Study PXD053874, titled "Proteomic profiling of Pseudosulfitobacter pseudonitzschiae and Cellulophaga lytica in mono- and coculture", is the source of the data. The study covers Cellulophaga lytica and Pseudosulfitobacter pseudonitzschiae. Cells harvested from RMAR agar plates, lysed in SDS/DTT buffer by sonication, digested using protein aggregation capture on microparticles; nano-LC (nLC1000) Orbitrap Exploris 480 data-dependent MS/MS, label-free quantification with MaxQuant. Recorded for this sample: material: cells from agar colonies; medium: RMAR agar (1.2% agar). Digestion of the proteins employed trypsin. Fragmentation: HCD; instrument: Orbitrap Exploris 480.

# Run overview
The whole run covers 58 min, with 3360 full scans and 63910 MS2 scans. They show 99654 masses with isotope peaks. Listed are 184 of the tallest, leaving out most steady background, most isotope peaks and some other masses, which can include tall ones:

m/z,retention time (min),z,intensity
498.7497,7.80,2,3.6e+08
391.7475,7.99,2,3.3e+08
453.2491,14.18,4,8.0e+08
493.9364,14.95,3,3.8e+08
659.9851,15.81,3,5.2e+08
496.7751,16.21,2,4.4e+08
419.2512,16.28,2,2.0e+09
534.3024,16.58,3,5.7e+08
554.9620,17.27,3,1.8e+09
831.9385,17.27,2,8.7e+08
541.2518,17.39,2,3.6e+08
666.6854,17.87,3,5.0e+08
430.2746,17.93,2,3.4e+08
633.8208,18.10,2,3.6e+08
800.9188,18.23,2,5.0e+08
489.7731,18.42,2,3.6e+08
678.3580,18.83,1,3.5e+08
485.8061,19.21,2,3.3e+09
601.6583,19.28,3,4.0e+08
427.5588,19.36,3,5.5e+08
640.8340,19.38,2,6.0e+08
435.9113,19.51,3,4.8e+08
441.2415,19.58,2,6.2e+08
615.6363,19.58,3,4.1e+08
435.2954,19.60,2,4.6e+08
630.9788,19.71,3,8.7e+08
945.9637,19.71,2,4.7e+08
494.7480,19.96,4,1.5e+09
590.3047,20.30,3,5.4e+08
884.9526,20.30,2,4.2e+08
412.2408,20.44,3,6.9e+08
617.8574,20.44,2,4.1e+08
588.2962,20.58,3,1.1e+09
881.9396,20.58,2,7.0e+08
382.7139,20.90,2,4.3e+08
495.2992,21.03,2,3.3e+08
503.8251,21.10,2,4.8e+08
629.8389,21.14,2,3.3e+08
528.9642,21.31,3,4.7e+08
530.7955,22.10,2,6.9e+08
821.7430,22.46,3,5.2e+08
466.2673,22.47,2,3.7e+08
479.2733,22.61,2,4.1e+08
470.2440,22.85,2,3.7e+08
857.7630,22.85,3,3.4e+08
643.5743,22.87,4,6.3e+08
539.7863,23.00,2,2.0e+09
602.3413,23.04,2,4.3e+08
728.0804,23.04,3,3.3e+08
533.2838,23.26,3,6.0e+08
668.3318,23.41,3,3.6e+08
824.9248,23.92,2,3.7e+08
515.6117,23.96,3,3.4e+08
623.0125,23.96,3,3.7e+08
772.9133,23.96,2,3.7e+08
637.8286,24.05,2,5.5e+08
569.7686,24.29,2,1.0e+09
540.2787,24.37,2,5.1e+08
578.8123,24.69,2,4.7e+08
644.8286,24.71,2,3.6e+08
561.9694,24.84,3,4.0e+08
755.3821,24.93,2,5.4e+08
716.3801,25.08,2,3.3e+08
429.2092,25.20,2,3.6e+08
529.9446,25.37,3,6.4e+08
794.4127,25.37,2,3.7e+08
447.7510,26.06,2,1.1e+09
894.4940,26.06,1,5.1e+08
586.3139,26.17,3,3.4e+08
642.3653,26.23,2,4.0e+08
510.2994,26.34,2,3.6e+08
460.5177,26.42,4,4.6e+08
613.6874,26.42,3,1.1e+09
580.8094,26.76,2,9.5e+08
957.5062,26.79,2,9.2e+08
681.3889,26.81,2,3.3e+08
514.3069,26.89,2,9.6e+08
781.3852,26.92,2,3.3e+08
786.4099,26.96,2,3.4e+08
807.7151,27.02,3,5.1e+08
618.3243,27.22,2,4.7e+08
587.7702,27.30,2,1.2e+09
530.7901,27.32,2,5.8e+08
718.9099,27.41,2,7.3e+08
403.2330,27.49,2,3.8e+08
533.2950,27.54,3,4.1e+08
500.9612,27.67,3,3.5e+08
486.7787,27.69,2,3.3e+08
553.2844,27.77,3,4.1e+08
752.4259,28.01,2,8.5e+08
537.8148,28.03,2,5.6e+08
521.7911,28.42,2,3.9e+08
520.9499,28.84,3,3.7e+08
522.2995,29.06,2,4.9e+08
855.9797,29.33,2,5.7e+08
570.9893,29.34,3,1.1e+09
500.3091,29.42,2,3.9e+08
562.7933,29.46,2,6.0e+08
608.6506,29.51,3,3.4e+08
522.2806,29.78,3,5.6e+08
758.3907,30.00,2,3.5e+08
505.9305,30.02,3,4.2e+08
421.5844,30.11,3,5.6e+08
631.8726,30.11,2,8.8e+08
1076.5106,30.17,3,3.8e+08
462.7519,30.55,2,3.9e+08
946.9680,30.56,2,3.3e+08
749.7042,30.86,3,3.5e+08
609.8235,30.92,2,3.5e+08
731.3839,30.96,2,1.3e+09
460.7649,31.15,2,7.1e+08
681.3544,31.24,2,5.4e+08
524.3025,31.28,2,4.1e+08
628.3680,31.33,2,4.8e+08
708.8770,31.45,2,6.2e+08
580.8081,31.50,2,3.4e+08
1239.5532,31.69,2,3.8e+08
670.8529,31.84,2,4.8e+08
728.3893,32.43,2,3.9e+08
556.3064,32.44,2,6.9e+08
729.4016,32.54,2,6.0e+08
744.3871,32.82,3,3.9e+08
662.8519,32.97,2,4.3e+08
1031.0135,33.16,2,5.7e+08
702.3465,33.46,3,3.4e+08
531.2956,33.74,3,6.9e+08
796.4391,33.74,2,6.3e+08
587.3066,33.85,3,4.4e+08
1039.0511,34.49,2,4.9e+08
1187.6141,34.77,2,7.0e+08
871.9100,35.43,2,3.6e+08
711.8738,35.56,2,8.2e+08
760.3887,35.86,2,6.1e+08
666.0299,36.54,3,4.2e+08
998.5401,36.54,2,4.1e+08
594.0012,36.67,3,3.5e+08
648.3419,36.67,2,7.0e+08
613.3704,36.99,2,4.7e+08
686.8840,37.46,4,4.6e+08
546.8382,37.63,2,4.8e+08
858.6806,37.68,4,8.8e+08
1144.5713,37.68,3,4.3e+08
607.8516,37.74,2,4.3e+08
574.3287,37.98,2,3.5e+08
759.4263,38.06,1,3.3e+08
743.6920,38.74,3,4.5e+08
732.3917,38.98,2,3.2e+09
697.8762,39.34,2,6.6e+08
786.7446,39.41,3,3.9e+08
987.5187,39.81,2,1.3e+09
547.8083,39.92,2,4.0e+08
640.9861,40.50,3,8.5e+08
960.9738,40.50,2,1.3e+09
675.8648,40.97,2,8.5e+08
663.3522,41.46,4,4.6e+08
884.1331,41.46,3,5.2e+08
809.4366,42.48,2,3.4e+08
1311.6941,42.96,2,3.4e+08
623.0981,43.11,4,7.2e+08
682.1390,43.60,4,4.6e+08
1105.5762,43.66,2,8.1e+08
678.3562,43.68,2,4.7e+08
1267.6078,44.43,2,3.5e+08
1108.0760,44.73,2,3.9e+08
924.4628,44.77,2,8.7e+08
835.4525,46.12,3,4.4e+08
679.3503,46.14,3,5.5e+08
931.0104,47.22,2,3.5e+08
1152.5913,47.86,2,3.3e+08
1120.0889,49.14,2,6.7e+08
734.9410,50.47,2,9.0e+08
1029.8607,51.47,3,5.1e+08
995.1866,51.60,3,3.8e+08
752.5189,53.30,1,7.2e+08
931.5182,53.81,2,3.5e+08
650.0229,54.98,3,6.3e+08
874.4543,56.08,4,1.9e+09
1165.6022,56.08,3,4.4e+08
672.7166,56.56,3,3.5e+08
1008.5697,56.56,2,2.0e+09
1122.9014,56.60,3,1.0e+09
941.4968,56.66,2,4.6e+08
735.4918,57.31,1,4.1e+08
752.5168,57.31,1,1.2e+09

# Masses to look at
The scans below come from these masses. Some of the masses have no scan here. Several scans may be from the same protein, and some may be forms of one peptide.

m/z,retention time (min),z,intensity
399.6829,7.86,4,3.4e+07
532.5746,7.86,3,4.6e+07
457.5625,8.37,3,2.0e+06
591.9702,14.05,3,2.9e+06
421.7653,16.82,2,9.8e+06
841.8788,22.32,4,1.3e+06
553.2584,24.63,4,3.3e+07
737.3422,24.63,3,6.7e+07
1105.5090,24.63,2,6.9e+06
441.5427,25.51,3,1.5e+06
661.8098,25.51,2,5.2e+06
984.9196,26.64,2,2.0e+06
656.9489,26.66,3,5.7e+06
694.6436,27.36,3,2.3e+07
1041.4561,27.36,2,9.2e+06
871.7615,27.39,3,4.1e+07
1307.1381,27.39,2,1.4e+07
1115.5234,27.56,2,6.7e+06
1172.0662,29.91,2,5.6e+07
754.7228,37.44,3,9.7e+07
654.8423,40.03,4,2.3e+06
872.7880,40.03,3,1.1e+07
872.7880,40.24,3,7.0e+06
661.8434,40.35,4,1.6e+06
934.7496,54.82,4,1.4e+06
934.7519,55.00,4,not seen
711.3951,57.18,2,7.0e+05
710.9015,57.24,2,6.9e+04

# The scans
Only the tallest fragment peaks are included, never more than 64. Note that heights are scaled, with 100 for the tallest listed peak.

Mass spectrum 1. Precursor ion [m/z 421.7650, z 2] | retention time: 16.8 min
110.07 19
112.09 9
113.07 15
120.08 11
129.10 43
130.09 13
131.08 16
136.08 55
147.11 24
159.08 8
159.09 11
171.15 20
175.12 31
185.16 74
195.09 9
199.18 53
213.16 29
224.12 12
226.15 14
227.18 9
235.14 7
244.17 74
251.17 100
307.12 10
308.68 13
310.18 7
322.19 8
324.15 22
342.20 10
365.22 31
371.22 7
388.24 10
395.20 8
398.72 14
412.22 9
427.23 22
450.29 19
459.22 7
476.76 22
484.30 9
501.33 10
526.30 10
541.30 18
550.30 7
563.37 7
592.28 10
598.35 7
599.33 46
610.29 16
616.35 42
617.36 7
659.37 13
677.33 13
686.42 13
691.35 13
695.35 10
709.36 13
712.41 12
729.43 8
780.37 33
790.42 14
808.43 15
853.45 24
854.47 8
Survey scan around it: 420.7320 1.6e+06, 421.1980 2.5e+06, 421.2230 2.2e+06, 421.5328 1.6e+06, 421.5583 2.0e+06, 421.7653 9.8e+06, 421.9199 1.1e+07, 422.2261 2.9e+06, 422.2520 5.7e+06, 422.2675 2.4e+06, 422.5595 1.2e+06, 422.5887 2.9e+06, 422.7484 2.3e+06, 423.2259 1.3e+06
Hits: {"LIDLGRR": 0.95}
From: Transcription termination/antitermination protein NusA (nusA, F0RCH8)
What each peak is: imm R-NH3 (112.09), y1 (175.12), a2 (199.18), b2 (227.18), y4^2 (251.17), y5^2 (308.68), b3 (342.20), y6^2 (365.22), y3-NH3 (371.22), y3 (388.24), y4-NH3 (484.30), y4 (501.33), y5-H2O (598.35), y5-NH3 (599.33), y5 (616.35), y6-NH3 (712.41), y6 (729.43)

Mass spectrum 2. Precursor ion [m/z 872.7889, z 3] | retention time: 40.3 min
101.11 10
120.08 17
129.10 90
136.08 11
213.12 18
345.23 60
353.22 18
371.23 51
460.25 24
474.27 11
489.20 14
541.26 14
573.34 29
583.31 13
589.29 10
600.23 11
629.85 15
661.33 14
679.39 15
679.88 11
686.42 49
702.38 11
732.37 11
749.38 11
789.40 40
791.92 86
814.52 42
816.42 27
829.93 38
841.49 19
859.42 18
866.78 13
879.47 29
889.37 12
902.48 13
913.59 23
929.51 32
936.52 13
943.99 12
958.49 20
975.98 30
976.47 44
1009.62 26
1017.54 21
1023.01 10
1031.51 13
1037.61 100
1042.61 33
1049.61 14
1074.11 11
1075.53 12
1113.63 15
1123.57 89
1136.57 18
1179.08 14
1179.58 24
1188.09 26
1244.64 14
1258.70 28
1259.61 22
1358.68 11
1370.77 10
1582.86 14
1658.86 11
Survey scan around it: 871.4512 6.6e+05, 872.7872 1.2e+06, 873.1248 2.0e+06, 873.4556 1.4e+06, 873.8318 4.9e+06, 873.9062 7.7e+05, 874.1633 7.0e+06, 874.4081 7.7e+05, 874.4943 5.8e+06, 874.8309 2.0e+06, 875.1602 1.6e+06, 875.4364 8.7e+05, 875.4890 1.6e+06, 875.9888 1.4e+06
Hits: {"KIEPDFEVGEDVSEEVKLIDLGR": 0.99}
From: Transcription termination/antitermination protein NusA (nusA, F0RCH8)
What each peak is: a1 (101.11), imm F (120.08), y3 (345.23), b3-H2O (353.22), b3 (371.23), y4 (460.25), internal-EPDF (489.20), y5 (573.34), b5 (583.31), y11^2 (629.85), y12^2 (679.39), y6 (686.42), y20^3 (749.38), y7 (814.52), y15^2 (829.93), b7 (859.42), parent-H2O^3 (866.78), y16^2 (879.47), y8 (913.59), y17^2 (943.99), b8 (958.49), y20^2 (1123.57), b20^2 (1136.57), y21-H2O^2 (1179.08), y21-NH3^2 (1179.58), y21^2 (1188.09), y22^2 (1244.64), y11 (1258.70), y15 (1658.86)

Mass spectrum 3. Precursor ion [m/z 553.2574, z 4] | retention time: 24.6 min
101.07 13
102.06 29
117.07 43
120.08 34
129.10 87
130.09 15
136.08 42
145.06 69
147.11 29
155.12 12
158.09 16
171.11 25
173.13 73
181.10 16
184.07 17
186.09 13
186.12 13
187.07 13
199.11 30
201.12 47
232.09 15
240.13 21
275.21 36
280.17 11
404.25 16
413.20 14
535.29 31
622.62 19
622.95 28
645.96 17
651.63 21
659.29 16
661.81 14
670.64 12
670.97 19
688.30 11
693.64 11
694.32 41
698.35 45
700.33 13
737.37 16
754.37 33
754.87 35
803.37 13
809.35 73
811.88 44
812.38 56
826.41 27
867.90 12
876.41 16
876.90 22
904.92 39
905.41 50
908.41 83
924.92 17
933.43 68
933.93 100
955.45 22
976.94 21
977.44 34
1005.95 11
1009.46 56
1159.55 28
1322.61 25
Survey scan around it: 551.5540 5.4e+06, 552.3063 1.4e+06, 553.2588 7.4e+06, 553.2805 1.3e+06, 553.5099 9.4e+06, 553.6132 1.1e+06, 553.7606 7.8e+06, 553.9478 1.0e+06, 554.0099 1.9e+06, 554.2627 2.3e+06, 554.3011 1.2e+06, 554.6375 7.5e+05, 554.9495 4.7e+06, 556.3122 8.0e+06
Hits: {"LSGSGGEDGKYGFEQYMEKK": 0.99}
From: Lactaldehyde dehydrogenase (Celly_0411, F0RIC0)
What each peak is: imm Q (101.07), imm E (102.06), internal-SG-CO (117.07), imm F (120.08), y1-H2O (129.10), y1-NH3 (130.09), imm Y (136.08), internal-SG (145.06), y1 (147.11), a2 (173.13), internal-GK (186.12), internal-GE (187.07), b2 (201.12), internal-SGS (232.09), b3-H2O (240.13), y2 (275.21), y3 (404.25), y4 (535.29), y16^3 (622.62), y16^3 isotope (622.95), y17^3 (651.63), y10^2 (661.81), y18^3 (670.64), y18^3 isotope (670.97), y5 (698.35), y12^2 (754.37), y12^2 isotope (754.87), y13-NH3^2 (803.37), y13^2 (811.88), y13^2 isotope (812.38), y6 (826.41), y14-NH3^2 (867.90), y14^2 (876.41), y14^2 isotope (876.90), y15^2 (904.92), y15^2 isotope (905.41), y16-NH3^2 (924.92), y16^2 (933.43), y16^2 isotope (933.93), y7 (955.45), y17^2 (976.94), y17^2 isotope (977.44), y9 (1159.55), y10 (1322.61)

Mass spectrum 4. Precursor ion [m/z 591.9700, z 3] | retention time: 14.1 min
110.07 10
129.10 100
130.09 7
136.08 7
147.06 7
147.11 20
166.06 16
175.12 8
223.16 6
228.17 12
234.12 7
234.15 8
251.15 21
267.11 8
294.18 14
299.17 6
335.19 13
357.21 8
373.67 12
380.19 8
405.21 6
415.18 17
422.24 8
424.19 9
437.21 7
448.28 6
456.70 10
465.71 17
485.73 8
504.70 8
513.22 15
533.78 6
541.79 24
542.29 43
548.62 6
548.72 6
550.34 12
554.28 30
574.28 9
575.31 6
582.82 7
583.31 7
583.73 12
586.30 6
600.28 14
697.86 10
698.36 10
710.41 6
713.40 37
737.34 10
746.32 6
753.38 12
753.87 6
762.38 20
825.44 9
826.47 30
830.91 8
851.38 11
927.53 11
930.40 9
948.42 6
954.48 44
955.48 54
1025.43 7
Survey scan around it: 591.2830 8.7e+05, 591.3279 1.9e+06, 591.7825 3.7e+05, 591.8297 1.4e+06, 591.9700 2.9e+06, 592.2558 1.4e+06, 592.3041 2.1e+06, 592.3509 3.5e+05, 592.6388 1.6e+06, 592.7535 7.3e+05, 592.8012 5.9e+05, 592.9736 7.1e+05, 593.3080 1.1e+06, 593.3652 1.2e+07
Hits: {"IHEHDNTTIYKQFK": 0.99}
From: Transcription termination/antitermination protein NusA (nusA, F0RCH8)
What each peak is: imm H (110.07), y1-H2O (129.10), y1-NH3 (130.09), imm Y (136.08), y1 (147.11), a2 (223.16), b2 (251.15), y2 (294.18), y5^2 (357.21), b6^2 (373.67), b3 (380.19), y3-NH3 (405.21), b7-H2O^2 (415.18), y3 (422.24), b7^2 (424.19), b8-H2O^2 (465.71), y4 (550.34), y13^3 (554.28), parent-NH3^3 (586.30), y11^2 (697.86), y11^2 isotope (698.36), y5 (713.40), b6 (746.32), y12-H2O^2 (753.38), y12-NH3^2 (753.87), y12^2 (762.38), y6 (826.47), y13^2 (830.91), y7 (927.53), b8-H2O (930.40), b8 (948.42)
Probable second peptide in the scan: VKEDYVITSK (2+), giving b2 (228.17), y3 (335.19), y4 (448.28), y6 (710.41), y7 (825.44), y8 (954.48)

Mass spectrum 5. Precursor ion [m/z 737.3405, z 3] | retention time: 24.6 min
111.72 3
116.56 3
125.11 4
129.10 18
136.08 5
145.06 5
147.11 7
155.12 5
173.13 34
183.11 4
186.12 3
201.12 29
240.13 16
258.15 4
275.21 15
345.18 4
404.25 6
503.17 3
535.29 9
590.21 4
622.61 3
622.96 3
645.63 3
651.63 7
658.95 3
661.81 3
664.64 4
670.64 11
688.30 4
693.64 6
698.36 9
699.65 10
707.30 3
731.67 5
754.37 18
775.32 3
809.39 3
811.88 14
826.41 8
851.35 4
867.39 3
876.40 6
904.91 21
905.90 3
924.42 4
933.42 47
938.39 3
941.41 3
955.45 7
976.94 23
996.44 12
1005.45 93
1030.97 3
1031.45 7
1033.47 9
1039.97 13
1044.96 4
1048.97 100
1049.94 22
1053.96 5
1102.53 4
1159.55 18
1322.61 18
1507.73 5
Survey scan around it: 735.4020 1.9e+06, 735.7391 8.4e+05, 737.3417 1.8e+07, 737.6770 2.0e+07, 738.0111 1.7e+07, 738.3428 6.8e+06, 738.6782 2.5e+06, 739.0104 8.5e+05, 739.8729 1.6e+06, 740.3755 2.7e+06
Same neutral mass as scan 3, in a different charge state and at about the same time. Shared peaks include that scan's y12^2, y13^2, y14^2, y15^2, y16^2, y17^2, y17^3 and y18^3.
Hits: {"LSGSGGEDGKYGFEQYMEKK": 0.99}
From: Lactaldehyde dehydrogenase (Celly_0411, F0RIC0)
What each peak is: y1-H2O (129.10), imm Y (136.08), internal-SG (145.06), y1 (147.11), a2 (173.13), b2-H2O (183.11), internal-GK (186.12), b2 (201.12), b3-H2O (240.13), b3 (258.15), y2 (275.21), b4 (345.18), y3 (404.25), y4 (535.29), y17^3 (651.63), y10^2 (661.81), y18^3 (670.64), y5 (698.36), y19^3 (699.65), parent-NH3^3 (731.67), y12^2 (754.37), y6-NH3 (809.39), y13^2 (811.88), y6 (826.41), y14-H2O^2 (867.39), y14^2 (876.40), y15^2 (904.91), y16-H2O^2 (924.42), y16^2 (933.42), y7 (955.45), y17^2 (976.94), y18-H2O^2 (996.44), y18^2 (1005.45), b11-H2O (1033.47), y19-H2O^2 (1039.97), y19^2 (1048.97), y8 (1102.53), y9 (1159.55), y10 (1322.61), y12 (1507.73)

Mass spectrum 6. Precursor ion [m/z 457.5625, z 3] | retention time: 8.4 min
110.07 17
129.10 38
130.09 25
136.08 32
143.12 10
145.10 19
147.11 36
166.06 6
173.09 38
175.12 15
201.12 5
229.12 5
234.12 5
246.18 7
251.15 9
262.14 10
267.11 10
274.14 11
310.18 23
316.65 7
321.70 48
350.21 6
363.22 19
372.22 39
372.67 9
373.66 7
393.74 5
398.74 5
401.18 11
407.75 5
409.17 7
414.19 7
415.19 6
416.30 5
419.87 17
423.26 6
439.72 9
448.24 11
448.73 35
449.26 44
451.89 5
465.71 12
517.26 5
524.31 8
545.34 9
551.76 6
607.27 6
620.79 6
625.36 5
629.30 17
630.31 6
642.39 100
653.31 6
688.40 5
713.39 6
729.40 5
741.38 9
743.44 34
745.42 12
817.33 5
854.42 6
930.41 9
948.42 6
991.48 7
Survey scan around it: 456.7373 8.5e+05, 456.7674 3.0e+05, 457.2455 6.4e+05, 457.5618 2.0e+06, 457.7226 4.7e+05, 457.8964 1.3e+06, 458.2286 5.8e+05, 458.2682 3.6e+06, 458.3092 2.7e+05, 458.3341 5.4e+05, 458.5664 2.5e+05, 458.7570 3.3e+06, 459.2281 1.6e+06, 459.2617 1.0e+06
Relative to scan 4, this peptide measures about 403.22 Da lighter. Recurring here: that scan's b2, b6^2, b8 and y1. Shifted by that mass, divided by the ion's charge: scan 4's y5 to 310.18 (y2 here), y6 to 423.26 (y3 here), y7 to 524.31 (y4 here), y13^2 to 629.30 (y10^2 here), y13^3 to 419.87 (y10^3 here).
Hits: {"IHEHDNTTIYK": 0.99}
From: Transcription termination/antitermination protein NusA (nusA, F0RCH8)
What each peak is: imm H (110.07), y1-H2O (129.10), y1-NH3 (130.09), imm Y (136.08), y1 (147.11), b2 (251.15), y2 (310.18), b5^2 (316.65), b6^2 (373.66), b7-H2O^2 (415.19), y10^3 (419.87), y3 (423.26), parent-NH3^3 (451.89), b8-H2O^2 (465.71), y4 (524.31), y9-H2O^2 (551.76), y10-NH3^2 (620.79), y5 (625.36), y10^2 (629.30), y7 (854.42), b8-H2O (930.41), b8 (948.42), y8 (991.48)
Probable second peptide in the scan: TATPEKLR (2+), giving b2 (173.09), y1 (175.12), b3 (274.14), y3 (416.30), y4 (545.34), y5 (642.39), y6 (743.44)

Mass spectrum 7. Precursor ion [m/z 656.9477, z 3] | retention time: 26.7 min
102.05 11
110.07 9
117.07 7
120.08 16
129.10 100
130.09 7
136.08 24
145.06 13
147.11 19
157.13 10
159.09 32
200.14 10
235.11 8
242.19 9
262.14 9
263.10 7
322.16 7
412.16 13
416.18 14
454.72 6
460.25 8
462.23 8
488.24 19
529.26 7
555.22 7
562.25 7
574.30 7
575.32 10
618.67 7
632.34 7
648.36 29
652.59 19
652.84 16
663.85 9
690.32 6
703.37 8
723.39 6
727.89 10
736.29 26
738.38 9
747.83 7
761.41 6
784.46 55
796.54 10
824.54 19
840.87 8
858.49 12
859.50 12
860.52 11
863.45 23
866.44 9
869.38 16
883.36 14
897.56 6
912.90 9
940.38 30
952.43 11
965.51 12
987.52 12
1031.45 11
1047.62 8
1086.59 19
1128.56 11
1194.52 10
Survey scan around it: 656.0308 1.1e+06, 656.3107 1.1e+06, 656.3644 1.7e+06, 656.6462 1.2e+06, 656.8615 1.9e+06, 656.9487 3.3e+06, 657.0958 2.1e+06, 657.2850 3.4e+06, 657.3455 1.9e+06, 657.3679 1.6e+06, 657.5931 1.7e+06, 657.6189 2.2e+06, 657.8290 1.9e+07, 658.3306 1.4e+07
Hits: {"SGSGGEDGKYGFEQYMEK": 0.90}
From: Lactaldehyde dehydrogenase (Celly_0411, F0RIC0)
What each peak is: imm E (102.05), a2 (117.07), imm F (120.08), y1-H2O (129.10), y1-NH3 (130.09), imm Y (136.08), b2 (145.06), y1 (147.11), y11^2 (690.32), y12^2 (747.83), y14^2 (840.87), y15^2 (869.38), y16^2 (912.90), y8 (1031.45), y9 (1194.52)

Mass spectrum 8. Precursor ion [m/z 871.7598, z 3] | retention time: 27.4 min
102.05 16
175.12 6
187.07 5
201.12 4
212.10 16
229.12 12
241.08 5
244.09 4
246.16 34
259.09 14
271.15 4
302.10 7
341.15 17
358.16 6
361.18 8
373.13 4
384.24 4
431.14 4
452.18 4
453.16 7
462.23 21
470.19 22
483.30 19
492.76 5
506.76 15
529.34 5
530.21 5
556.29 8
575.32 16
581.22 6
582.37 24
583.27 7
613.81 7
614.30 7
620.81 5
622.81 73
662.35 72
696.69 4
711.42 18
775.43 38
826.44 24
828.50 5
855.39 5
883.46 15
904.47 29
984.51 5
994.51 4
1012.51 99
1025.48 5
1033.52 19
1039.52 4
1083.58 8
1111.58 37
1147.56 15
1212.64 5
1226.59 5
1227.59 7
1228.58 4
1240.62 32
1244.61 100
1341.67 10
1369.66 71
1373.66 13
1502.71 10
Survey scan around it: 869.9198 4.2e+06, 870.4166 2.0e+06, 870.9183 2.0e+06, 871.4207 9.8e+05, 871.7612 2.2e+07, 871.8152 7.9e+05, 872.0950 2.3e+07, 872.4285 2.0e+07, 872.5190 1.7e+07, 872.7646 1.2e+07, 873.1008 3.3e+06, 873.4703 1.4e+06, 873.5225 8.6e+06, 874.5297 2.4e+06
Hits: {"NRIVVEDGEVEEPNEEISLTDAR": 0.99}
From: Transcription termination/antitermination protein NusA (nusA, F0RCH8)
What each peak is: imm E (102.05), y1 (175.12), internal-GE (187.07), internal-IS (201.12), internal-PN (212.10), internal-VE (229.12), internal-EE-H2O (241.08), internal-NE (244.09), y2 (246.16), internal-EE (259.09), b2 (271.15), internal-EDG (302.10), internal-EPN (341.15), internal-EVE (358.16), y3 (361.18), internal-NEE (373.13), b3 (384.24), internal-EDGE (431.14), y4 (462.23), internal-EEPN (470.19), b4 (483.30), b9^2 (506.76), b10^2 (556.29), y5 (575.32), b5 (582.37), internal-PNEEI (583.27), y11-H2O^2 (613.81), y11-NH3^2 (614.30), b11^2 (620.81), y11^2 (622.81), y6 (662.35), b6 (711.42), y7 (775.43), b7 (826.44), b8 (883.46), y8 (904.47), a9 (984.51), b9 (1012.51), y9 (1033.52), a10 (1083.58), b10 (1111.58), y10 (1147.56), y11-H2O (1226.59), y11-NH3 (1227.59), b11 (1240.62), y11 (1244.61), a12 (1341.67), b12 (1369.66), y12 (1373.66), y13 (1502.71)

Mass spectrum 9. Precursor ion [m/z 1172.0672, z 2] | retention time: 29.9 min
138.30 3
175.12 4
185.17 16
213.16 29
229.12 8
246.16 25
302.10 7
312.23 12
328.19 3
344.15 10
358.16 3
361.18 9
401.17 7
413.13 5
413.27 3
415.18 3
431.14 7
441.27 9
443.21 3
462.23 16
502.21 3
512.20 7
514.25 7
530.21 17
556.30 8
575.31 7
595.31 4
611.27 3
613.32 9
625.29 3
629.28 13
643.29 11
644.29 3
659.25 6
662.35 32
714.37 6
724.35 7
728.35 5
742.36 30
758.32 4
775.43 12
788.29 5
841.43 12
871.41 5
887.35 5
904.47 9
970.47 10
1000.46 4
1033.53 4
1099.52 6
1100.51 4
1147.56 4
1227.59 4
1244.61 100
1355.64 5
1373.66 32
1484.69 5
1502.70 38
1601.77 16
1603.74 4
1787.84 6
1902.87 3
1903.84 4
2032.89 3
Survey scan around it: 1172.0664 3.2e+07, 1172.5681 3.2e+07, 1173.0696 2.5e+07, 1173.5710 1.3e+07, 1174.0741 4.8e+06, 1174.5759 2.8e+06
Relative to scan 8, this peptide measures about 270.14 Da lighter. Shared peaks include scan 8's y6, y7, y8, y9, y10, y11, y12 and y13. Moved by the same mass: scan 8's b4 to 213.16 (b2 here), b5 to 312.23 (b3 here), b6 to 441.27 (b4 here), b7 to 556.30 (b5 here), b8 to 613.32 (b6 here).
Hits: {"IVVEDGEVEEPNEEISLTDAR": 0.99}
From: Transcription termination/antitermination protein NusA (nusA, F0RCH8)
What each peak is: y1 (175.12), a2 (185.17), b2 (213.16), internal-VE (229.12), y2 (246.16), internal-EDG (302.10), b3 (312.23), internal-VVE (328.19), internal-VED (344.15), internal-EVE (358.16), y3 (361.18), internal-VEDG (401.17), a4 (413.27), internal-GEVE (415.18), internal-EDGE (431.14), b4 (441.27), internal-VVED (443.21), y4 (462.23), b5 (556.30), y5 (575.31), b6-H2O (595.31), b6 (613.32), y6 (662.35), a7 (714.37), b7-H2O (724.35), b7 (742.36), y7 (775.43), b8 (841.43), y8 (904.47), b9 (970.47), y9 (1033.53), b10 (1099.52), y10 (1147.56), y11-NH3 (1227.59), y11 (1244.61), y12-H2O (1355.64), y12 (1373.66), y13-H2O (1484.69), y13 (1502.70), y14 (1601.77), y16 (1787.84), y17 (1902.87)

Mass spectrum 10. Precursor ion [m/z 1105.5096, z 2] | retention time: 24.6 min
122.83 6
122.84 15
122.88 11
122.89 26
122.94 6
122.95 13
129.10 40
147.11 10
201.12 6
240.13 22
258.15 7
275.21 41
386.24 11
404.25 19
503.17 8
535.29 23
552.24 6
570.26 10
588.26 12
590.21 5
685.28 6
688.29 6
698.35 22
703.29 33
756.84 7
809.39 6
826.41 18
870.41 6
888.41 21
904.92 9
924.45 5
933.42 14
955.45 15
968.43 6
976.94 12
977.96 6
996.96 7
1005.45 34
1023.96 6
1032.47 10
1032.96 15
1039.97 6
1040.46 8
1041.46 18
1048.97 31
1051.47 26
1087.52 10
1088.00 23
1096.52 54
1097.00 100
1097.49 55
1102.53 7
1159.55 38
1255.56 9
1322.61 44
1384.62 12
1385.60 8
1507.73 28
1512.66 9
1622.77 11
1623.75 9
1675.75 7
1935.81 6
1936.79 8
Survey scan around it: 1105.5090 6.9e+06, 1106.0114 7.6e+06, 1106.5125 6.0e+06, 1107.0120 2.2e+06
The same neutral mass as scan 3, in a different charge state and at about the same time. The peaks in common include that scan's y5, y6, y7, y9, y10, y15^2, y16^2 and y17^2.
Hits: {"LSGSGGEDGKYGFEQYMEKK": 0.99}
From: Lactaldehyde dehydrogenase (Celly_0411, F0RIC0)
What each peak is: y1-H2O (129.10), y1 (147.11), b2 (201.12), b3-H2O (240.13), b3 (258.15), y2 (275.21), y3-H2O (386.24), y3 (404.25), y4 (535.29), b7-H2O (570.26), b7 (588.26), b8-H2O (685.28), y5 (698.35), b8 (703.29), b15^2 (756.84), y6-NH3 (809.39), y6 (826.41), b10-H2O (870.41), b10 (888.41), y15^2 (904.92), y16^2 (933.42), y7 (955.45), y17-NH3^2 (968.43), y17^2 (976.94), y18^2 (1005.45), b19-NH3^2 (1023.96), b19^2 (1032.47), y19-H2O^2 (1039.97), y19-NH3^2 (1040.46), y19^2 (1048.97), b11 (1051.47), parent-H2O^2 (1096.52), parent-NH3^2 (1097.00), y8 (1102.53), y9 (1159.55), b13 (1255.56), y10 (1322.61), b14 (1384.62), y12 (1507.73), b15 (1512.66), y13 (1622.77), b16 (1675.75), b18 (1935.81)

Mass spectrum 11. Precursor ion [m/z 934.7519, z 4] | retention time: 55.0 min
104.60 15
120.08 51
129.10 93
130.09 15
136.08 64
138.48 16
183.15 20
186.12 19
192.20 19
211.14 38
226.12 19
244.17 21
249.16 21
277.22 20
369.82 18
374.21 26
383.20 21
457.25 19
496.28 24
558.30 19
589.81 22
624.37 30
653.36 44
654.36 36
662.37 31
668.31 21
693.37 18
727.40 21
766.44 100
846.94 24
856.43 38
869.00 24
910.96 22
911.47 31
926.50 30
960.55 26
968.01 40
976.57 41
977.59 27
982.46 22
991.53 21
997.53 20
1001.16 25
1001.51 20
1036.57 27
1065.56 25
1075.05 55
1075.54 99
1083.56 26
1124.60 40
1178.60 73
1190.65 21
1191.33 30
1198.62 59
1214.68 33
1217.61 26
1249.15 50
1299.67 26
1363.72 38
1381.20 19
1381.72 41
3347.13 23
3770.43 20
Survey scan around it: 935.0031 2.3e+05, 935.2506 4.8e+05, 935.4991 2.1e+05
Hits: {"AAKPDVAIPLYTTFVSQLENTLGKPVGTGVFGADMK": 0.90}
From: D-aminoacyl-tRNA deacylase (dtd, F0RDQ0)
What each peak is: imm F (120.08), y1-H2O (129.10), y1-NH3 (130.09), imm Y (136.08), internal-PLY (374.21), internal-PDVA (383.20), internal-PDVAI (496.28), y12^2 (589.81), b7 (653.36), b13-H2O^2 (662.37), y6 (668.31), b8 (766.44), y18^2 (910.96), y18^2 isotope (911.47), b10 (976.57), y10 (982.46), y21^2 (1075.05), y21^2 isotope (1075.54), y22^2 (1124.60), y12 (1178.60), y34^3 (1198.62), y14 (1363.72)

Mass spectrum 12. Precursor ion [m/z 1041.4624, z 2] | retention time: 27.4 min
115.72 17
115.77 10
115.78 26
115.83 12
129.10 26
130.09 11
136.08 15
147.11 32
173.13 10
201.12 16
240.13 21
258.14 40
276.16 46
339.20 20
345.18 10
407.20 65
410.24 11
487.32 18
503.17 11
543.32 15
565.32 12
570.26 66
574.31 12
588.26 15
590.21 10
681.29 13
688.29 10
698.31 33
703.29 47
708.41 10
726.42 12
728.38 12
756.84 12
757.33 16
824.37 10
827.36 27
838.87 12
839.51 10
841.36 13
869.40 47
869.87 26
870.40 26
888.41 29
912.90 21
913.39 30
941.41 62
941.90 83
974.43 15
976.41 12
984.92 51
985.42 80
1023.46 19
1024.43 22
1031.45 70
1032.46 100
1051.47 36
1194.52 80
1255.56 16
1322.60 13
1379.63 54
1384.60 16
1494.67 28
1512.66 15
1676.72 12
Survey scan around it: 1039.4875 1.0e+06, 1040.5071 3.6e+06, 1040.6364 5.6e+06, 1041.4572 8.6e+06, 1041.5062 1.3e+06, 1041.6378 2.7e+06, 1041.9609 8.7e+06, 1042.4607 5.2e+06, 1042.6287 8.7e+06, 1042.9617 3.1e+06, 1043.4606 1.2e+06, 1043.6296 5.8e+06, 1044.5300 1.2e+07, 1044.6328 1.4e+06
Compared with scan 7, the neutral mass is about 113.09 Da heavier. Recurring here: scan 7's y1, y8, y9 and y16^2. Moved by the same mass: scan 7's b2 to 258.14 (b3 here).
Hits: {"LSGSGGEDGKYGFEQYMEK": 0.99}
From: Lactaldehyde dehydrogenase (Celly_0411, F0RIC0)
What each peak is: y1-H2O (129.10), y1-NH3 (130.09), imm Y (136.08), y1 (147.11), a2 (173.13), b2 (201.12), b3-H2O (240.13), b3 (258.14), y2 (276.16), b4 (345.18), y3 (407.20), y4 (570.26), b7 (588.26), y5-NH3 (681.29), y5 (698.31), b8 (703.29), b15^2 (756.84), y6 (827.36), b10-H2O (870.40), b10 (888.41), y16^2 (912.90), y16^2 isotope (913.39), y17^2 (941.41), y17^2 isotope (941.90), y7 (974.43), y18-NH3^2 (976.41), y18^2 (984.92), y18^2 isotope (985.42), y8 (1031.45), parent-H2O^2 (1032.46), b11 (1051.47), y9 (1194.52), b13 (1255.56), y10 (1322.60), y11 (1379.63), b14 (1384.60), y12 (1494.67), b15 (1512.66)

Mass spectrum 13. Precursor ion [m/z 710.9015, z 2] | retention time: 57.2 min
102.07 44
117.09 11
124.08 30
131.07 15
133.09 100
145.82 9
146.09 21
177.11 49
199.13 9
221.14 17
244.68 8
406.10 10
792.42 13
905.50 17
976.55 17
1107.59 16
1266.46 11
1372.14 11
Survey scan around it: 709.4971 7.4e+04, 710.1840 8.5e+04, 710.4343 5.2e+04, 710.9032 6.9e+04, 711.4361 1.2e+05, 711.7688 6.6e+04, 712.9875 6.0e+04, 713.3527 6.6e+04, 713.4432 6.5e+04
Hits: {"VTLMAILEEVFR": 0.90}
From: Transcription termination/antitermination protein NusA (nusA, F0RCH8)
What each peak is: y6 (792.42), y7 (905.50), y8 (976.55), y9 (1107.59)

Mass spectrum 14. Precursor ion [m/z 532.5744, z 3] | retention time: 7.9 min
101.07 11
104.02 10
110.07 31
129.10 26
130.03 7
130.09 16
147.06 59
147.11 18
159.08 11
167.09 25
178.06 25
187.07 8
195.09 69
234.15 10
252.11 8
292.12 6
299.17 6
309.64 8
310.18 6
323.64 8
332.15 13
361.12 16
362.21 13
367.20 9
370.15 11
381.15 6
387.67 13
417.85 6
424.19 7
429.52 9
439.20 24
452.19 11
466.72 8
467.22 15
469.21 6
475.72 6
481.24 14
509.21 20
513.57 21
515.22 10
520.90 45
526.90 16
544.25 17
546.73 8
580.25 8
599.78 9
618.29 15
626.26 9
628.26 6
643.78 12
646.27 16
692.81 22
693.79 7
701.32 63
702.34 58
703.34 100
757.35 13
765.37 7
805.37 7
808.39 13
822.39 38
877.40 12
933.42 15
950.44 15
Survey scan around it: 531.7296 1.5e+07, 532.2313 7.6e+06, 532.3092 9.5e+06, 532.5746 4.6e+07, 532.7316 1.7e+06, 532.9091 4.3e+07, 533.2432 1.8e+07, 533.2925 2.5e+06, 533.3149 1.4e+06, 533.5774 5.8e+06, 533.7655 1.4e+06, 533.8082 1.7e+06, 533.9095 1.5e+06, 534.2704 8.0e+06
Hits: {"GHGEQHQGFHNGYK": 0.99}
From: Lactaldehyde dehydrogenase (Celly_0411, F0RIC0)
What each peak is: imm Q (101.07), imm H (110.07), y1-H2O (129.10), y1-NH3 (130.09), y1 (147.11), internal-GE-CO (159.08), a2 (167.09), internal-GE (187.07), b2 (195.09), b3 (252.11), y2 (310.18), b6^2 (323.64), y3 (367.20), b4 (381.15), b7^2 (387.67), internal-HGEQ (452.19), y8-NH3^2 (467.22), y8^2 (475.72), y4 (481.24), b5 (509.21), y13^3 (513.57), parent-NH3^3 (526.90), y10-NH3^2 (599.78), y5 (618.29), b6-H2O (628.26), b12^2 (643.78), b6 (646.27), y12-NH3^2 (692.81), y12^2 (701.32), y6 (765.37), y7-NH3 (805.37), y7 (822.39), y8-NH3 (933.42), y8 (950.44)

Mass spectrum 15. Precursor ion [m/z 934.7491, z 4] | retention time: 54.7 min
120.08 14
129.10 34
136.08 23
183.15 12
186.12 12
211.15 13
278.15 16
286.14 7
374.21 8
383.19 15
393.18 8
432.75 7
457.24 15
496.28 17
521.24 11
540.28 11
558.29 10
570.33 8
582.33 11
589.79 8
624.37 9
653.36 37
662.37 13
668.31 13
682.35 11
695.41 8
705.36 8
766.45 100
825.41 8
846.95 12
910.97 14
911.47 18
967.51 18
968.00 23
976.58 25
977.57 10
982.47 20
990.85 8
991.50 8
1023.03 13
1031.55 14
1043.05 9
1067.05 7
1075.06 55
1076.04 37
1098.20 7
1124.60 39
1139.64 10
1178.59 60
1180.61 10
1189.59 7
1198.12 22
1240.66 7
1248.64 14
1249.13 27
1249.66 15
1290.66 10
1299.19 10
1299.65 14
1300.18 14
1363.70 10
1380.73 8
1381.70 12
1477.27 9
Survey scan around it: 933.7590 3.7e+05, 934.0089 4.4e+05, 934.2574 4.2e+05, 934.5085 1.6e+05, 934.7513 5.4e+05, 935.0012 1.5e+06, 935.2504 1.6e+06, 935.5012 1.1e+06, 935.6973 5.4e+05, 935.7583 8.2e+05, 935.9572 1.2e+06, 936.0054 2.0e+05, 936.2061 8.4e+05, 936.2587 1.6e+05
The same precursor as scan 11 and at about the same time. The peaks in common include scan 11's b10, y6, y10, y12, y14, y18^2, y21^2 and y22^2.
Hits: {"AAKPDVAIPLYTTFVSQLENTLGKPVGTGVFGADMK": 0.99}
From: D-aminoacyl-tRNA deacylase (dtd, F0RDQ0)
What each peak is: imm F (120.08), y1-H2O (129.10), imm Y (136.08), internal-IP-CO (183.15), internal-GK (186.12), internal-IP (211.15), y2 (278.15), internal-DVA (286.14), internal-PLY (374.21), internal-PDVA (383.19), y3 (393.18), internal-PDVAI (496.28), y5 (521.24), b11^2 (570.33), b6 (582.33), y12^2 (589.79), b7 (653.36), b13-H2O^2 (662.37), y6 (668.31), y14^2 (682.35), b8 (766.45), y18^2 (910.97), y18^2 isotope (911.47), y19^2 (967.51), b10 (976.58), y10 (982.47), y28^3 (990.85), b19^2 (1023.03), y20^2 (1031.55), y21^2 (1075.06), y22^2 (1124.60), b11 (1139.64), y12 (1178.59), y23-NH3^2 (1189.59), y23^2 (1198.12), y24^2 (1248.64), y25-NH3^2 (1290.66), y25^2 (1299.19), y14 (1363.70), y28-NH3^2 (1477.27)

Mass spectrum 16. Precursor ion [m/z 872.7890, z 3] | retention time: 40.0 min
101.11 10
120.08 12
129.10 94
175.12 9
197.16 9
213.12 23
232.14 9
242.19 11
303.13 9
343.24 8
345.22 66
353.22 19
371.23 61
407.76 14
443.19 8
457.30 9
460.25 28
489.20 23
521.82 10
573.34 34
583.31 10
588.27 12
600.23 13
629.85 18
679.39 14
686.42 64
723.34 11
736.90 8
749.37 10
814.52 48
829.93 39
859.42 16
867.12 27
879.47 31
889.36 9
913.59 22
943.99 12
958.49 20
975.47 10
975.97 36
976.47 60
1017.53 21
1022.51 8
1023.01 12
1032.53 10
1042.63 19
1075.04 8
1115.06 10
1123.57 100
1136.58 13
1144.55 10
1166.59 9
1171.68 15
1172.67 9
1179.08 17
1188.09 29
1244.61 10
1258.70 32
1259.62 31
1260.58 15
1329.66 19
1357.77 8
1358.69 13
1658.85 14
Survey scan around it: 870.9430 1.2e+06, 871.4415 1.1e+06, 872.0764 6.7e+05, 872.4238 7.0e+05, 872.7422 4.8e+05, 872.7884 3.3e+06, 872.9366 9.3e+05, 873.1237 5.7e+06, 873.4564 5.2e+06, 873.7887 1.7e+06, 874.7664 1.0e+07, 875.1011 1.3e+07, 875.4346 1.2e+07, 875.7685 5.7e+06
The same precursor as scan 2 and at about the same time. Shared peaks include that scan's y12^2, y15, y15^2, y16^2, y17^2, y20^2, y21^2 and y22^2.
Hits: {"KIEPDFEVGEDVSEEVKLIDLGR": 0.99}
From: Transcription termination/antitermination protein NusA (nusA, F0RCH8)
What each peak is: a1 (101.11), imm F (120.08), y1 (175.12), y2 (232.14), b2 (242.19), a3 (343.24), y3 (345.22), b3-H2O (353.22), b3 (371.23), y7^2 (407.76), y8^2 (457.30), y4 (460.25), internal-EPDF (489.20), y9^2 (521.82), y5 (573.34), b5 (583.31), internal-PDFEV (588.27), y11^2 (629.85), y12^2 (679.39), y6 (686.42), b13^2 (723.34), y13^2 (736.90), y7 (814.52), y15^2 (829.93), b7 (859.42), parent-NH3^3 (867.12), y16^2 (879.47), y8 (913.59), y17^2 (943.99), b8 (958.49), y18^2 (1017.53), b18^2 (1022.51), b18^2 isotope (1023.01), y9 (1042.63), y19^2 (1075.04), y20-NH3^2 (1115.06), y20^2 (1123.57), b20^2 (1136.58), b10 (1144.55), y10 (1171.68), y21-H2O^2 (1179.08), y21^2 (1188.09), y22^2 (1244.61), y11 (1258.70), y12 (1357.77), y15 (1658.85)

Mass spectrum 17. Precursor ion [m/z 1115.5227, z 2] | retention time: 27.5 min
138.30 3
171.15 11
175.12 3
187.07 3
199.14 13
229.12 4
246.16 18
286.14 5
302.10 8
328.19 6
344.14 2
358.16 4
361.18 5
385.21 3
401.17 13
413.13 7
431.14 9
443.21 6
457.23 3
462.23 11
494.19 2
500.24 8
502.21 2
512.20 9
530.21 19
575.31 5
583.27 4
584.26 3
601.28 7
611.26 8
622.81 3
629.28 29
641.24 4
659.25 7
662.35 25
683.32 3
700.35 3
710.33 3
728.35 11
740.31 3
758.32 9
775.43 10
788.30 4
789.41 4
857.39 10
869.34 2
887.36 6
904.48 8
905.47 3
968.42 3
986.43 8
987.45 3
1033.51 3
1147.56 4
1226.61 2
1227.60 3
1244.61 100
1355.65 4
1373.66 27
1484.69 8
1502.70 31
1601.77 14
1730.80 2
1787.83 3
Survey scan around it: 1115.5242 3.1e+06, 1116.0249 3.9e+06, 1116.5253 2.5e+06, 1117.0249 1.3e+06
Against scan 9, the neutral mass is about 113.09 Da lighter. Shared peaks include that scan's y8, y9, y10, y11, y12, y13, y14 and y16. Moved by the same mass: that scan's b3 to 199.14 (b2 here), b4 to 328.19 (b3 here), b5 to 443.21 (b4 here), b6 to 500.24 (b5 here), b7 to 629.28 (b6 here).
Hits: {"VVEDGEVEEPNEEISLTDAR": 0.99}
From: Transcription termination/antitermination protein NusA (nusA, F0RCH8)
What each peak is: a2 (171.15), y1 (175.12), internal-GE (187.07), b2 (199.14), internal-VE (229.12), y2 (246.16), internal-GEV (286.14), internal-EDG (302.10), b3 (328.19), internal-VED (344.14), internal-EVE (358.16), y3 (361.18), internal-VEDG (401.17), internal-EDGE (431.14), b4 (443.21), y4 (462.23), b5 (500.24), y5 (575.31), internal-PNEEI (583.27), a6 (601.28), b6-H2O (611.26), y11^2 (622.81), b6 (629.28), y6 (662.35), a7 (700.35), b7-H2O (710.33), b7 (728.35), y7 (775.43), b8 (857.39), y8 (904.48), b9-H2O (968.42), b9 (986.43), y9 (1033.51), y10 (1147.56), y11-H2O (1226.61), y11-NH3 (1227.60), y11 (1244.61), y12-H2O (1355.65), y12 (1373.66), y13-H2O (1484.69), y13 (1502.70), y14 (1601.77), y15 (1730.80), y16 (1787.83)

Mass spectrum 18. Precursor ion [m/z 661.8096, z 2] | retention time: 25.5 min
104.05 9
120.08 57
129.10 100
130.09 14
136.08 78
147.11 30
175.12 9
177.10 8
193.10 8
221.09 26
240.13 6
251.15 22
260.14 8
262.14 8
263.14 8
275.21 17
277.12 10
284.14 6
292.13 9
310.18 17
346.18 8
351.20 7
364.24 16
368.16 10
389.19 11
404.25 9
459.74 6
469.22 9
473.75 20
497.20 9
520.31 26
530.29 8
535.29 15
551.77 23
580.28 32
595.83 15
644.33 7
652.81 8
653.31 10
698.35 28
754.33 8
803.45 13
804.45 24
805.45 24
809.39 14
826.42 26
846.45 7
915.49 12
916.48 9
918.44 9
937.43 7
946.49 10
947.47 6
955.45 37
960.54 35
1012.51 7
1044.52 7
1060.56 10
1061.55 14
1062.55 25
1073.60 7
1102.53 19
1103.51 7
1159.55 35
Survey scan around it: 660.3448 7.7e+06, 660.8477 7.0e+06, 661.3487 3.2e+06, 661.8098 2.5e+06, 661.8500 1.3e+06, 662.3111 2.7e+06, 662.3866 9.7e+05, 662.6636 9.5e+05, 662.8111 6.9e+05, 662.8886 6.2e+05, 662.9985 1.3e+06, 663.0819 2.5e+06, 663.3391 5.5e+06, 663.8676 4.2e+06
Compared with scan 5, the neutral mass is about 887.40 Da lighter. Recurring here: scan 5's y2, y3, y4, y5, y6, y7, y8 and y9.
Hits: {"YGFEQYMEKK": 0.99}
From: Lactaldehyde dehydrogenase (Celly_0411, F0RIC0)
What each peak is: imm M (104.05), imm F (120.08), y1-H2O (129.10), y1-NH3 (130.09), imm Y (136.08), y1 (147.11), a2 (193.10), b2 (221.09), y2 (275.21), internal-FE (277.12), internal-QY (292.13), b3 (368.16), internal-MEK (389.19), y3 (404.25), b4 (497.20), y4 (535.29), y8^2 (551.77), y9^2 (580.28), y5 (698.35), y6-NH3 (809.39), y6 (826.42), y7 (955.45), y8 (1102.53), y9 (1159.55)

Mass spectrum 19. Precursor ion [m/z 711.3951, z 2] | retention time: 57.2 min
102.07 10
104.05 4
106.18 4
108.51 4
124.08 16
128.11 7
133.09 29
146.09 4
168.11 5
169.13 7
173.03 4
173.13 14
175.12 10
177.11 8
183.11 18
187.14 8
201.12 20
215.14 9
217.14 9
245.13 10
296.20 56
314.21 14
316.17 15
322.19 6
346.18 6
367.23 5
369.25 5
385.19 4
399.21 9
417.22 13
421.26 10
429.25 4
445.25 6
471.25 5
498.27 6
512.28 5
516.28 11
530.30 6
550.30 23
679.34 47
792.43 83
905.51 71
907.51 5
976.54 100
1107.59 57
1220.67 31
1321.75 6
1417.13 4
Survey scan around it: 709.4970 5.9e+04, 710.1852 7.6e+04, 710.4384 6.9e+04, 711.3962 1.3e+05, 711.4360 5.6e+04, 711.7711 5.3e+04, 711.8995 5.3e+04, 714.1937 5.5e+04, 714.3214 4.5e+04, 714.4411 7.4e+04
Hits: {"VTLMAILEEVFR as its M+1 isotope": 0.90}
From: Transcription termination/antitermination protein NusA (nusA, F0RCH8)
What each peak is: imm M (104.05), a2 (173.13), y1 (175.12), b2-H2O (183.11), internal-TL-CO (187.14), b2 (201.12), internal-TL (215.14), internal-LM-CO (217.14), internal-LM (245.13), b3-H2O (296.20), b3 (314.21), internal-LMA (316.17), y2 (322.19), internal-TLM (346.18), internal-TLMA (417.22), y3 (421.26), internal-LMAI (429.25), b4 (445.25), b5-H2O (498.27), b5 (516.28), y4 (550.30), y5 (679.34), y6 (792.43), y7 (905.51), y8 (976.54), y9 (1107.59), y10 (1220.67)

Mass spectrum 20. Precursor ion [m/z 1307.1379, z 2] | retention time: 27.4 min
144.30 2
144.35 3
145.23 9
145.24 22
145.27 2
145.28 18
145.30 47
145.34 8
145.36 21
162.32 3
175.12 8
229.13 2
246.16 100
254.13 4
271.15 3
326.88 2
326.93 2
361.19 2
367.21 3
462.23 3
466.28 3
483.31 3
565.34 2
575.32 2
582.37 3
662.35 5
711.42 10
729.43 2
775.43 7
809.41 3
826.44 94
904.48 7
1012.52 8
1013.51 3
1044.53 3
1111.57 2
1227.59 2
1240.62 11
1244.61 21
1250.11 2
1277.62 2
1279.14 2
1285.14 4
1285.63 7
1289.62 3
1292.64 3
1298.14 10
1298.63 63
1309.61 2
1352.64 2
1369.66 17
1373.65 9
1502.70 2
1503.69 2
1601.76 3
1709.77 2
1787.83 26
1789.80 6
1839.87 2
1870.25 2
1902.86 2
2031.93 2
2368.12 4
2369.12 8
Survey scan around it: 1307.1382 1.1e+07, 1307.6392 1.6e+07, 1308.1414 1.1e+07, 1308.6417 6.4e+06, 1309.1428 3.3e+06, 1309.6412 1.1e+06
The same neutral mass as scan 8, at another charge and at about the same time. The peaks in common include that scan's y4, y5, y6, y7, y8, y11, y12 and y13.
Hits: {"NRIVVEDGEVEEPNEEISLTDAR": 0.99}
From: Transcription termination/antitermination protein NusA (nusA, F0RCH8)
What each peak is: y1 (175.12), y2-NH3 (229.13), y2 (246.16), b2-NH3 (254.13), b2 (271.15), y3 (361.19), b3-NH3 (367.21), y4 (462.23), b4-NH3 (466.28), b4 (483.31), b5-NH3 (565.34), y5 (575.32), b5 (582.37), y6 (662.35), b6 (711.42), y7 (775.43), b7-NH3 (809.41), b7 (826.44), y8 (904.48), b10 (1111.57), y11-NH3 (1227.59), b11 (1240.62), y11 (1244.61), y22^2 (1250.11), parent-H2O^2 (1298.14), parent-NH3^2 (1298.63), b12-NH3 (1352.64), b12 (1369.66), y12 (1373.65), y13 (1502.70), y14 (1601.76), y16 (1787.83), y17 (1902.86), b21 (2368.12), b21 isotope (2369.12)

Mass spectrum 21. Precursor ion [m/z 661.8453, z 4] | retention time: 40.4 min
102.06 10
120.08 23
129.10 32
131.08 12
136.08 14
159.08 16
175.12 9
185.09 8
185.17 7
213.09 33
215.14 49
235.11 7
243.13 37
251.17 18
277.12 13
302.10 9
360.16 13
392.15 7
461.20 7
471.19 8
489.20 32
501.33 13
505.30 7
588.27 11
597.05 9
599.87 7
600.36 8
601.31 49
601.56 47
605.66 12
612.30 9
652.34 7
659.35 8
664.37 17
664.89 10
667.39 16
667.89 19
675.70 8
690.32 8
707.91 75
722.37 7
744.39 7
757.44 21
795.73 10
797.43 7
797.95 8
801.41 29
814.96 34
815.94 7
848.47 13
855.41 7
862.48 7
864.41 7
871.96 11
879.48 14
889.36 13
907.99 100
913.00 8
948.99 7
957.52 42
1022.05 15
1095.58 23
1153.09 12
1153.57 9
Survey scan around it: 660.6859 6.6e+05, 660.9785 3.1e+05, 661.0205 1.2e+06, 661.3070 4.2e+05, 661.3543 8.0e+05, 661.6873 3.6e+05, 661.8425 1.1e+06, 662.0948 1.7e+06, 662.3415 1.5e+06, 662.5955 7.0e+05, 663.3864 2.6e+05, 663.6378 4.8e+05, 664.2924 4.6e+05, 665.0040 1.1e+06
Against scan 1, the neutral mass is about 1801.84 Da heavier. The peaks in common include that scan's y1, y4 and y4^2.
Hits: {"IEPDFEVGEDVSEEVKLIDLGRR": 0.99}
From: Transcription termination/antitermination protein NusA (nusA, F0RCH8)
What each peak is: imm E (102.06), imm F (120.08), y1 (175.12), internal-PD-CO (185.09), internal-PD (213.09), a2 (215.14), b2 (243.13), y4^2 (251.17), internal-FE (277.12), internal-GED (302.10), internal-PDF (360.16), internal-DFE (392.15), internal-EPDF (489.20), y4 (501.33), y13^3 (505.30), internal-PDFEV (588.27), y10^2 (599.87), y21^4 (601.31), y21^4 isotope (601.56), y16^3 (605.66), y12^2 (707.91), y13^2 (757.44), y21^3 (801.41), y14^2 (814.96), y15^2 (879.48), y16^2 (907.99), y17^2 (957.52), y18^2 (1022.05), y19^2 (1095.58), y20^2 (1153.09)

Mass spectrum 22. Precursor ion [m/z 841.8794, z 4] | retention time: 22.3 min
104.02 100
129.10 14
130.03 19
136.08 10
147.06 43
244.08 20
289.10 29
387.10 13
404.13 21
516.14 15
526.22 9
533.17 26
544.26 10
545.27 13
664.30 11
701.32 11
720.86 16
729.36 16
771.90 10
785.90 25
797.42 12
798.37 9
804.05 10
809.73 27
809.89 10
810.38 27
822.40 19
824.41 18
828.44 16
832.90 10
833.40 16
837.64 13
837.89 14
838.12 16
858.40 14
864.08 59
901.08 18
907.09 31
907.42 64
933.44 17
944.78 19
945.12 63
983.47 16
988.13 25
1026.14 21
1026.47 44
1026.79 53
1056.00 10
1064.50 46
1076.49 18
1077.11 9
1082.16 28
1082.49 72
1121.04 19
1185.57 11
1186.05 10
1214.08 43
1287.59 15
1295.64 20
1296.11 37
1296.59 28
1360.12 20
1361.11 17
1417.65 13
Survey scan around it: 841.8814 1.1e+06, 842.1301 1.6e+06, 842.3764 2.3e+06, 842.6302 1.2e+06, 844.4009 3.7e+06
Against scan 14, this peptide measures about 1768.79 Da heavier. The peaks in common include scan 14's y7 and y12^2. Moved by the same mass, divided by the ion's charge: that scan's y8^2 to 1360.12 (y23^2 here).
Hits: {"C[+71.0371]NDELEYGEIYVNRGHGEQHQGFHNGYK": 0.90}
From: Lactaldehyde dehydrogenase (Celly_0411, F0RIC0)
What each peak is: y1-H2O (129.10), imm Y (136.08), a1 (147.06), b2 (289.10), b3-NH3 (387.10), b3 (404.13), b4-NH3 (516.14), b4 (533.17), y9^2 (544.26), y11-NH3^2 (664.30), y12^2 (701.32), y14^2 (798.37), y21^3 (809.73), y7 (822.40), parent-NH3^4 (837.64), parent-NH3^4 isotope (837.89), y22^3 (864.08), y23^3 (907.09), y23^3 isotope (907.42), y16^2 (933.44), y24^3 (944.78), y26^3 (1026.14), y26^3 isotope (1026.47), y18-NH3^2 (1056.00), y18^2 (1064.50), y19^2 (1121.04), y20^2 (1185.57), y21^2 (1214.08), y23^2 (1360.12)

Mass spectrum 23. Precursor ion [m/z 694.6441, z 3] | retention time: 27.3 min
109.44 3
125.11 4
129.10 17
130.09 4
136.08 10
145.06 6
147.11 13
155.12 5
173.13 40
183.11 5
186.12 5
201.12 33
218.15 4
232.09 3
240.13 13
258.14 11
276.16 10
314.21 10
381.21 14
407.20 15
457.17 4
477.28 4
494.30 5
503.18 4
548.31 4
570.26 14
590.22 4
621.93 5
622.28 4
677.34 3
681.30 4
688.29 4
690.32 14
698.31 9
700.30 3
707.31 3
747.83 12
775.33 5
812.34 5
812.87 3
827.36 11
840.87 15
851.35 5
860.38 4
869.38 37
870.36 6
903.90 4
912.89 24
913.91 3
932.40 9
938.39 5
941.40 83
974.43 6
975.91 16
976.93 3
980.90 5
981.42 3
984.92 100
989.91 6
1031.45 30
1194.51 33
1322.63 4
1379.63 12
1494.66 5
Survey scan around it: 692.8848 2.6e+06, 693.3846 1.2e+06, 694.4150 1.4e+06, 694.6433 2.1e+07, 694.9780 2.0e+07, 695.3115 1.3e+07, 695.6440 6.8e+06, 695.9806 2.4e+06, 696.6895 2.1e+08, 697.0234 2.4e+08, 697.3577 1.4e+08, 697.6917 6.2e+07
Same neutral mass as scan 12, at another charge and at about the same time. The peaks in common include scan 12's y7, y8, y9, y11, y12, y16^2, y17^2 and y18^2.
Hits: {"LSGSGGEDGKYGFEQYMEK": 0.99}
From: Lactaldehyde dehydrogenase (Celly_0411, F0RIC0)
What each peak is: y1-H2O (129.10), y1-NH3 (130.09), imm Y (136.08), internal-SG (145.06), y1 (147.11), a2 (173.13), b2-H2O (183.11), internal-GK (186.12), b2 (201.12), internal-SGS (232.09), b3-H2O (240.13), b3 (258.14), y2 (276.16), y3 (407.20), y4 (570.26), y11^2 (690.32), y5 (698.31), y12^2 (747.83), y6 (827.36), y14^2 (840.87), y15^2 (869.38), y16^2 (912.89), y17-H2O^2 (932.40), y17^2 (941.40), y7 (974.43), y18-H2O^2 (975.91), y18^2 (984.92), y8 (1031.45), y9 (1194.51), y11 (1379.63), y12 (1494.66)

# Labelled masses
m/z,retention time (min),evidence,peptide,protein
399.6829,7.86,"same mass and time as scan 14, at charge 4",GHGEQHQGFHNGYK,Lactaldehyde dehydrogenase (F0RIC0)
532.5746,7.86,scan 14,GHGEQHQGFHNGYK,Lactaldehyde dehydrogenase (F0RIC0)
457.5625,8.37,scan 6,IHEHDNTTIYK,nusA
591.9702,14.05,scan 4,IHEHDNTTIYKQFK,nusA
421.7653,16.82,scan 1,LIDLGRR,nusA
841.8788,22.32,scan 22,C[+71.0371]NDELEYGEIYVNRGHGEQHQGFHNGYK,Lactaldehyde dehydrogenase (F0RIC0)
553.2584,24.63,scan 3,LSGSGGEDGKYGFEQYMEKK,Lactaldehyde dehydrogenase (F0RIC0)
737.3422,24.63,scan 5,LSGSGGEDGKYGFEQYMEKK,Lactaldehyde dehydrogenase (F0RIC0)
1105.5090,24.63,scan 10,LSGSGGEDGKYGFEQYMEKK,Lactaldehyde dehydrogenase (F0RIC0)
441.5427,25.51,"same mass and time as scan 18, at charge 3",YGFEQYMEKK,Lactaldehyde dehydrogenase (F0RIC0)
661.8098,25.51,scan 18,YGFEQYMEKK,Lactaldehyde dehydrogenase (F0RIC0)
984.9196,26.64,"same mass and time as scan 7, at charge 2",SGSGGEDGKYGFEQYMEK,Lactaldehyde dehydrogenase (F0RIC0)
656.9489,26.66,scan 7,SGSGGEDGKYGFEQYMEK,Lactaldehyde dehydrogenase (F0RIC0)
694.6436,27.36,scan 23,LSGSGGEDGKYGFEQYMEK,Lactaldehyde dehydrogenase (F0RIC0)
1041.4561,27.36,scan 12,LSGSGGEDGKYGFEQYMEK,Lactaldehyde dehydrogenase (F0RIC0)
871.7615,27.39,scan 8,NRIVVEDGEVEEPNEEISLTDAR,nusA
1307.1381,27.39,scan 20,NRIVVEDGEVEEPNEEISLTDAR,nusA
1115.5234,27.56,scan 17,VVEDGEVEEPNEEISLTDAR,nusA
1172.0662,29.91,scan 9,IVVEDGEVEEPNEEISLTDAR,nusA
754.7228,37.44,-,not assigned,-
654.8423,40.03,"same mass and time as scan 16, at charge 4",KIEPDFEVGEDVSEEVKLIDLGR,nusA
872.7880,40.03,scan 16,KIEPDFEVGEDVSEEVKLIDLGR,nusA
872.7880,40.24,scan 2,KIEPDFEVGEDVSEEVKLIDLGR,nusA
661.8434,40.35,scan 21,IEPDFEVGEDVSEEVKLIDLGRR,nusA
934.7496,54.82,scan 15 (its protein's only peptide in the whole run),AAKPDVAIPLYTTFVSQLENTLGKPVGTGVFGADMK,dtd (rests on one peptide)
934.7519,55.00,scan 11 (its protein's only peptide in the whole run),AAKPDVAIPLYTTFVSQLENTLGKPVGTGVFGADMK,dtd (rests on one peptide)
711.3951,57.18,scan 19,VTLMAILEEVFR as its M+1 isotope,nusA
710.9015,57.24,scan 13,VTLMAILEEVFR,nusA

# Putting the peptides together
- Scans 1, 2, 4, 6, 8, 9, 13, 16, 17, 19, 20 and 21: 9 peptides of Transcription termination/antitermination protein NusA (nusA, F0RCH8). These scans cover residues 22-33, 62-108 and 121-134 of its 410 residues.
- Scans 3, 5, 7, 10, 12, 14, 18, 22 and 23: 6 peptides of Lactaldehyde dehydrogenase (Celly_0411, F0RIC0). These scans cover residues 429-476 of its 484 residues.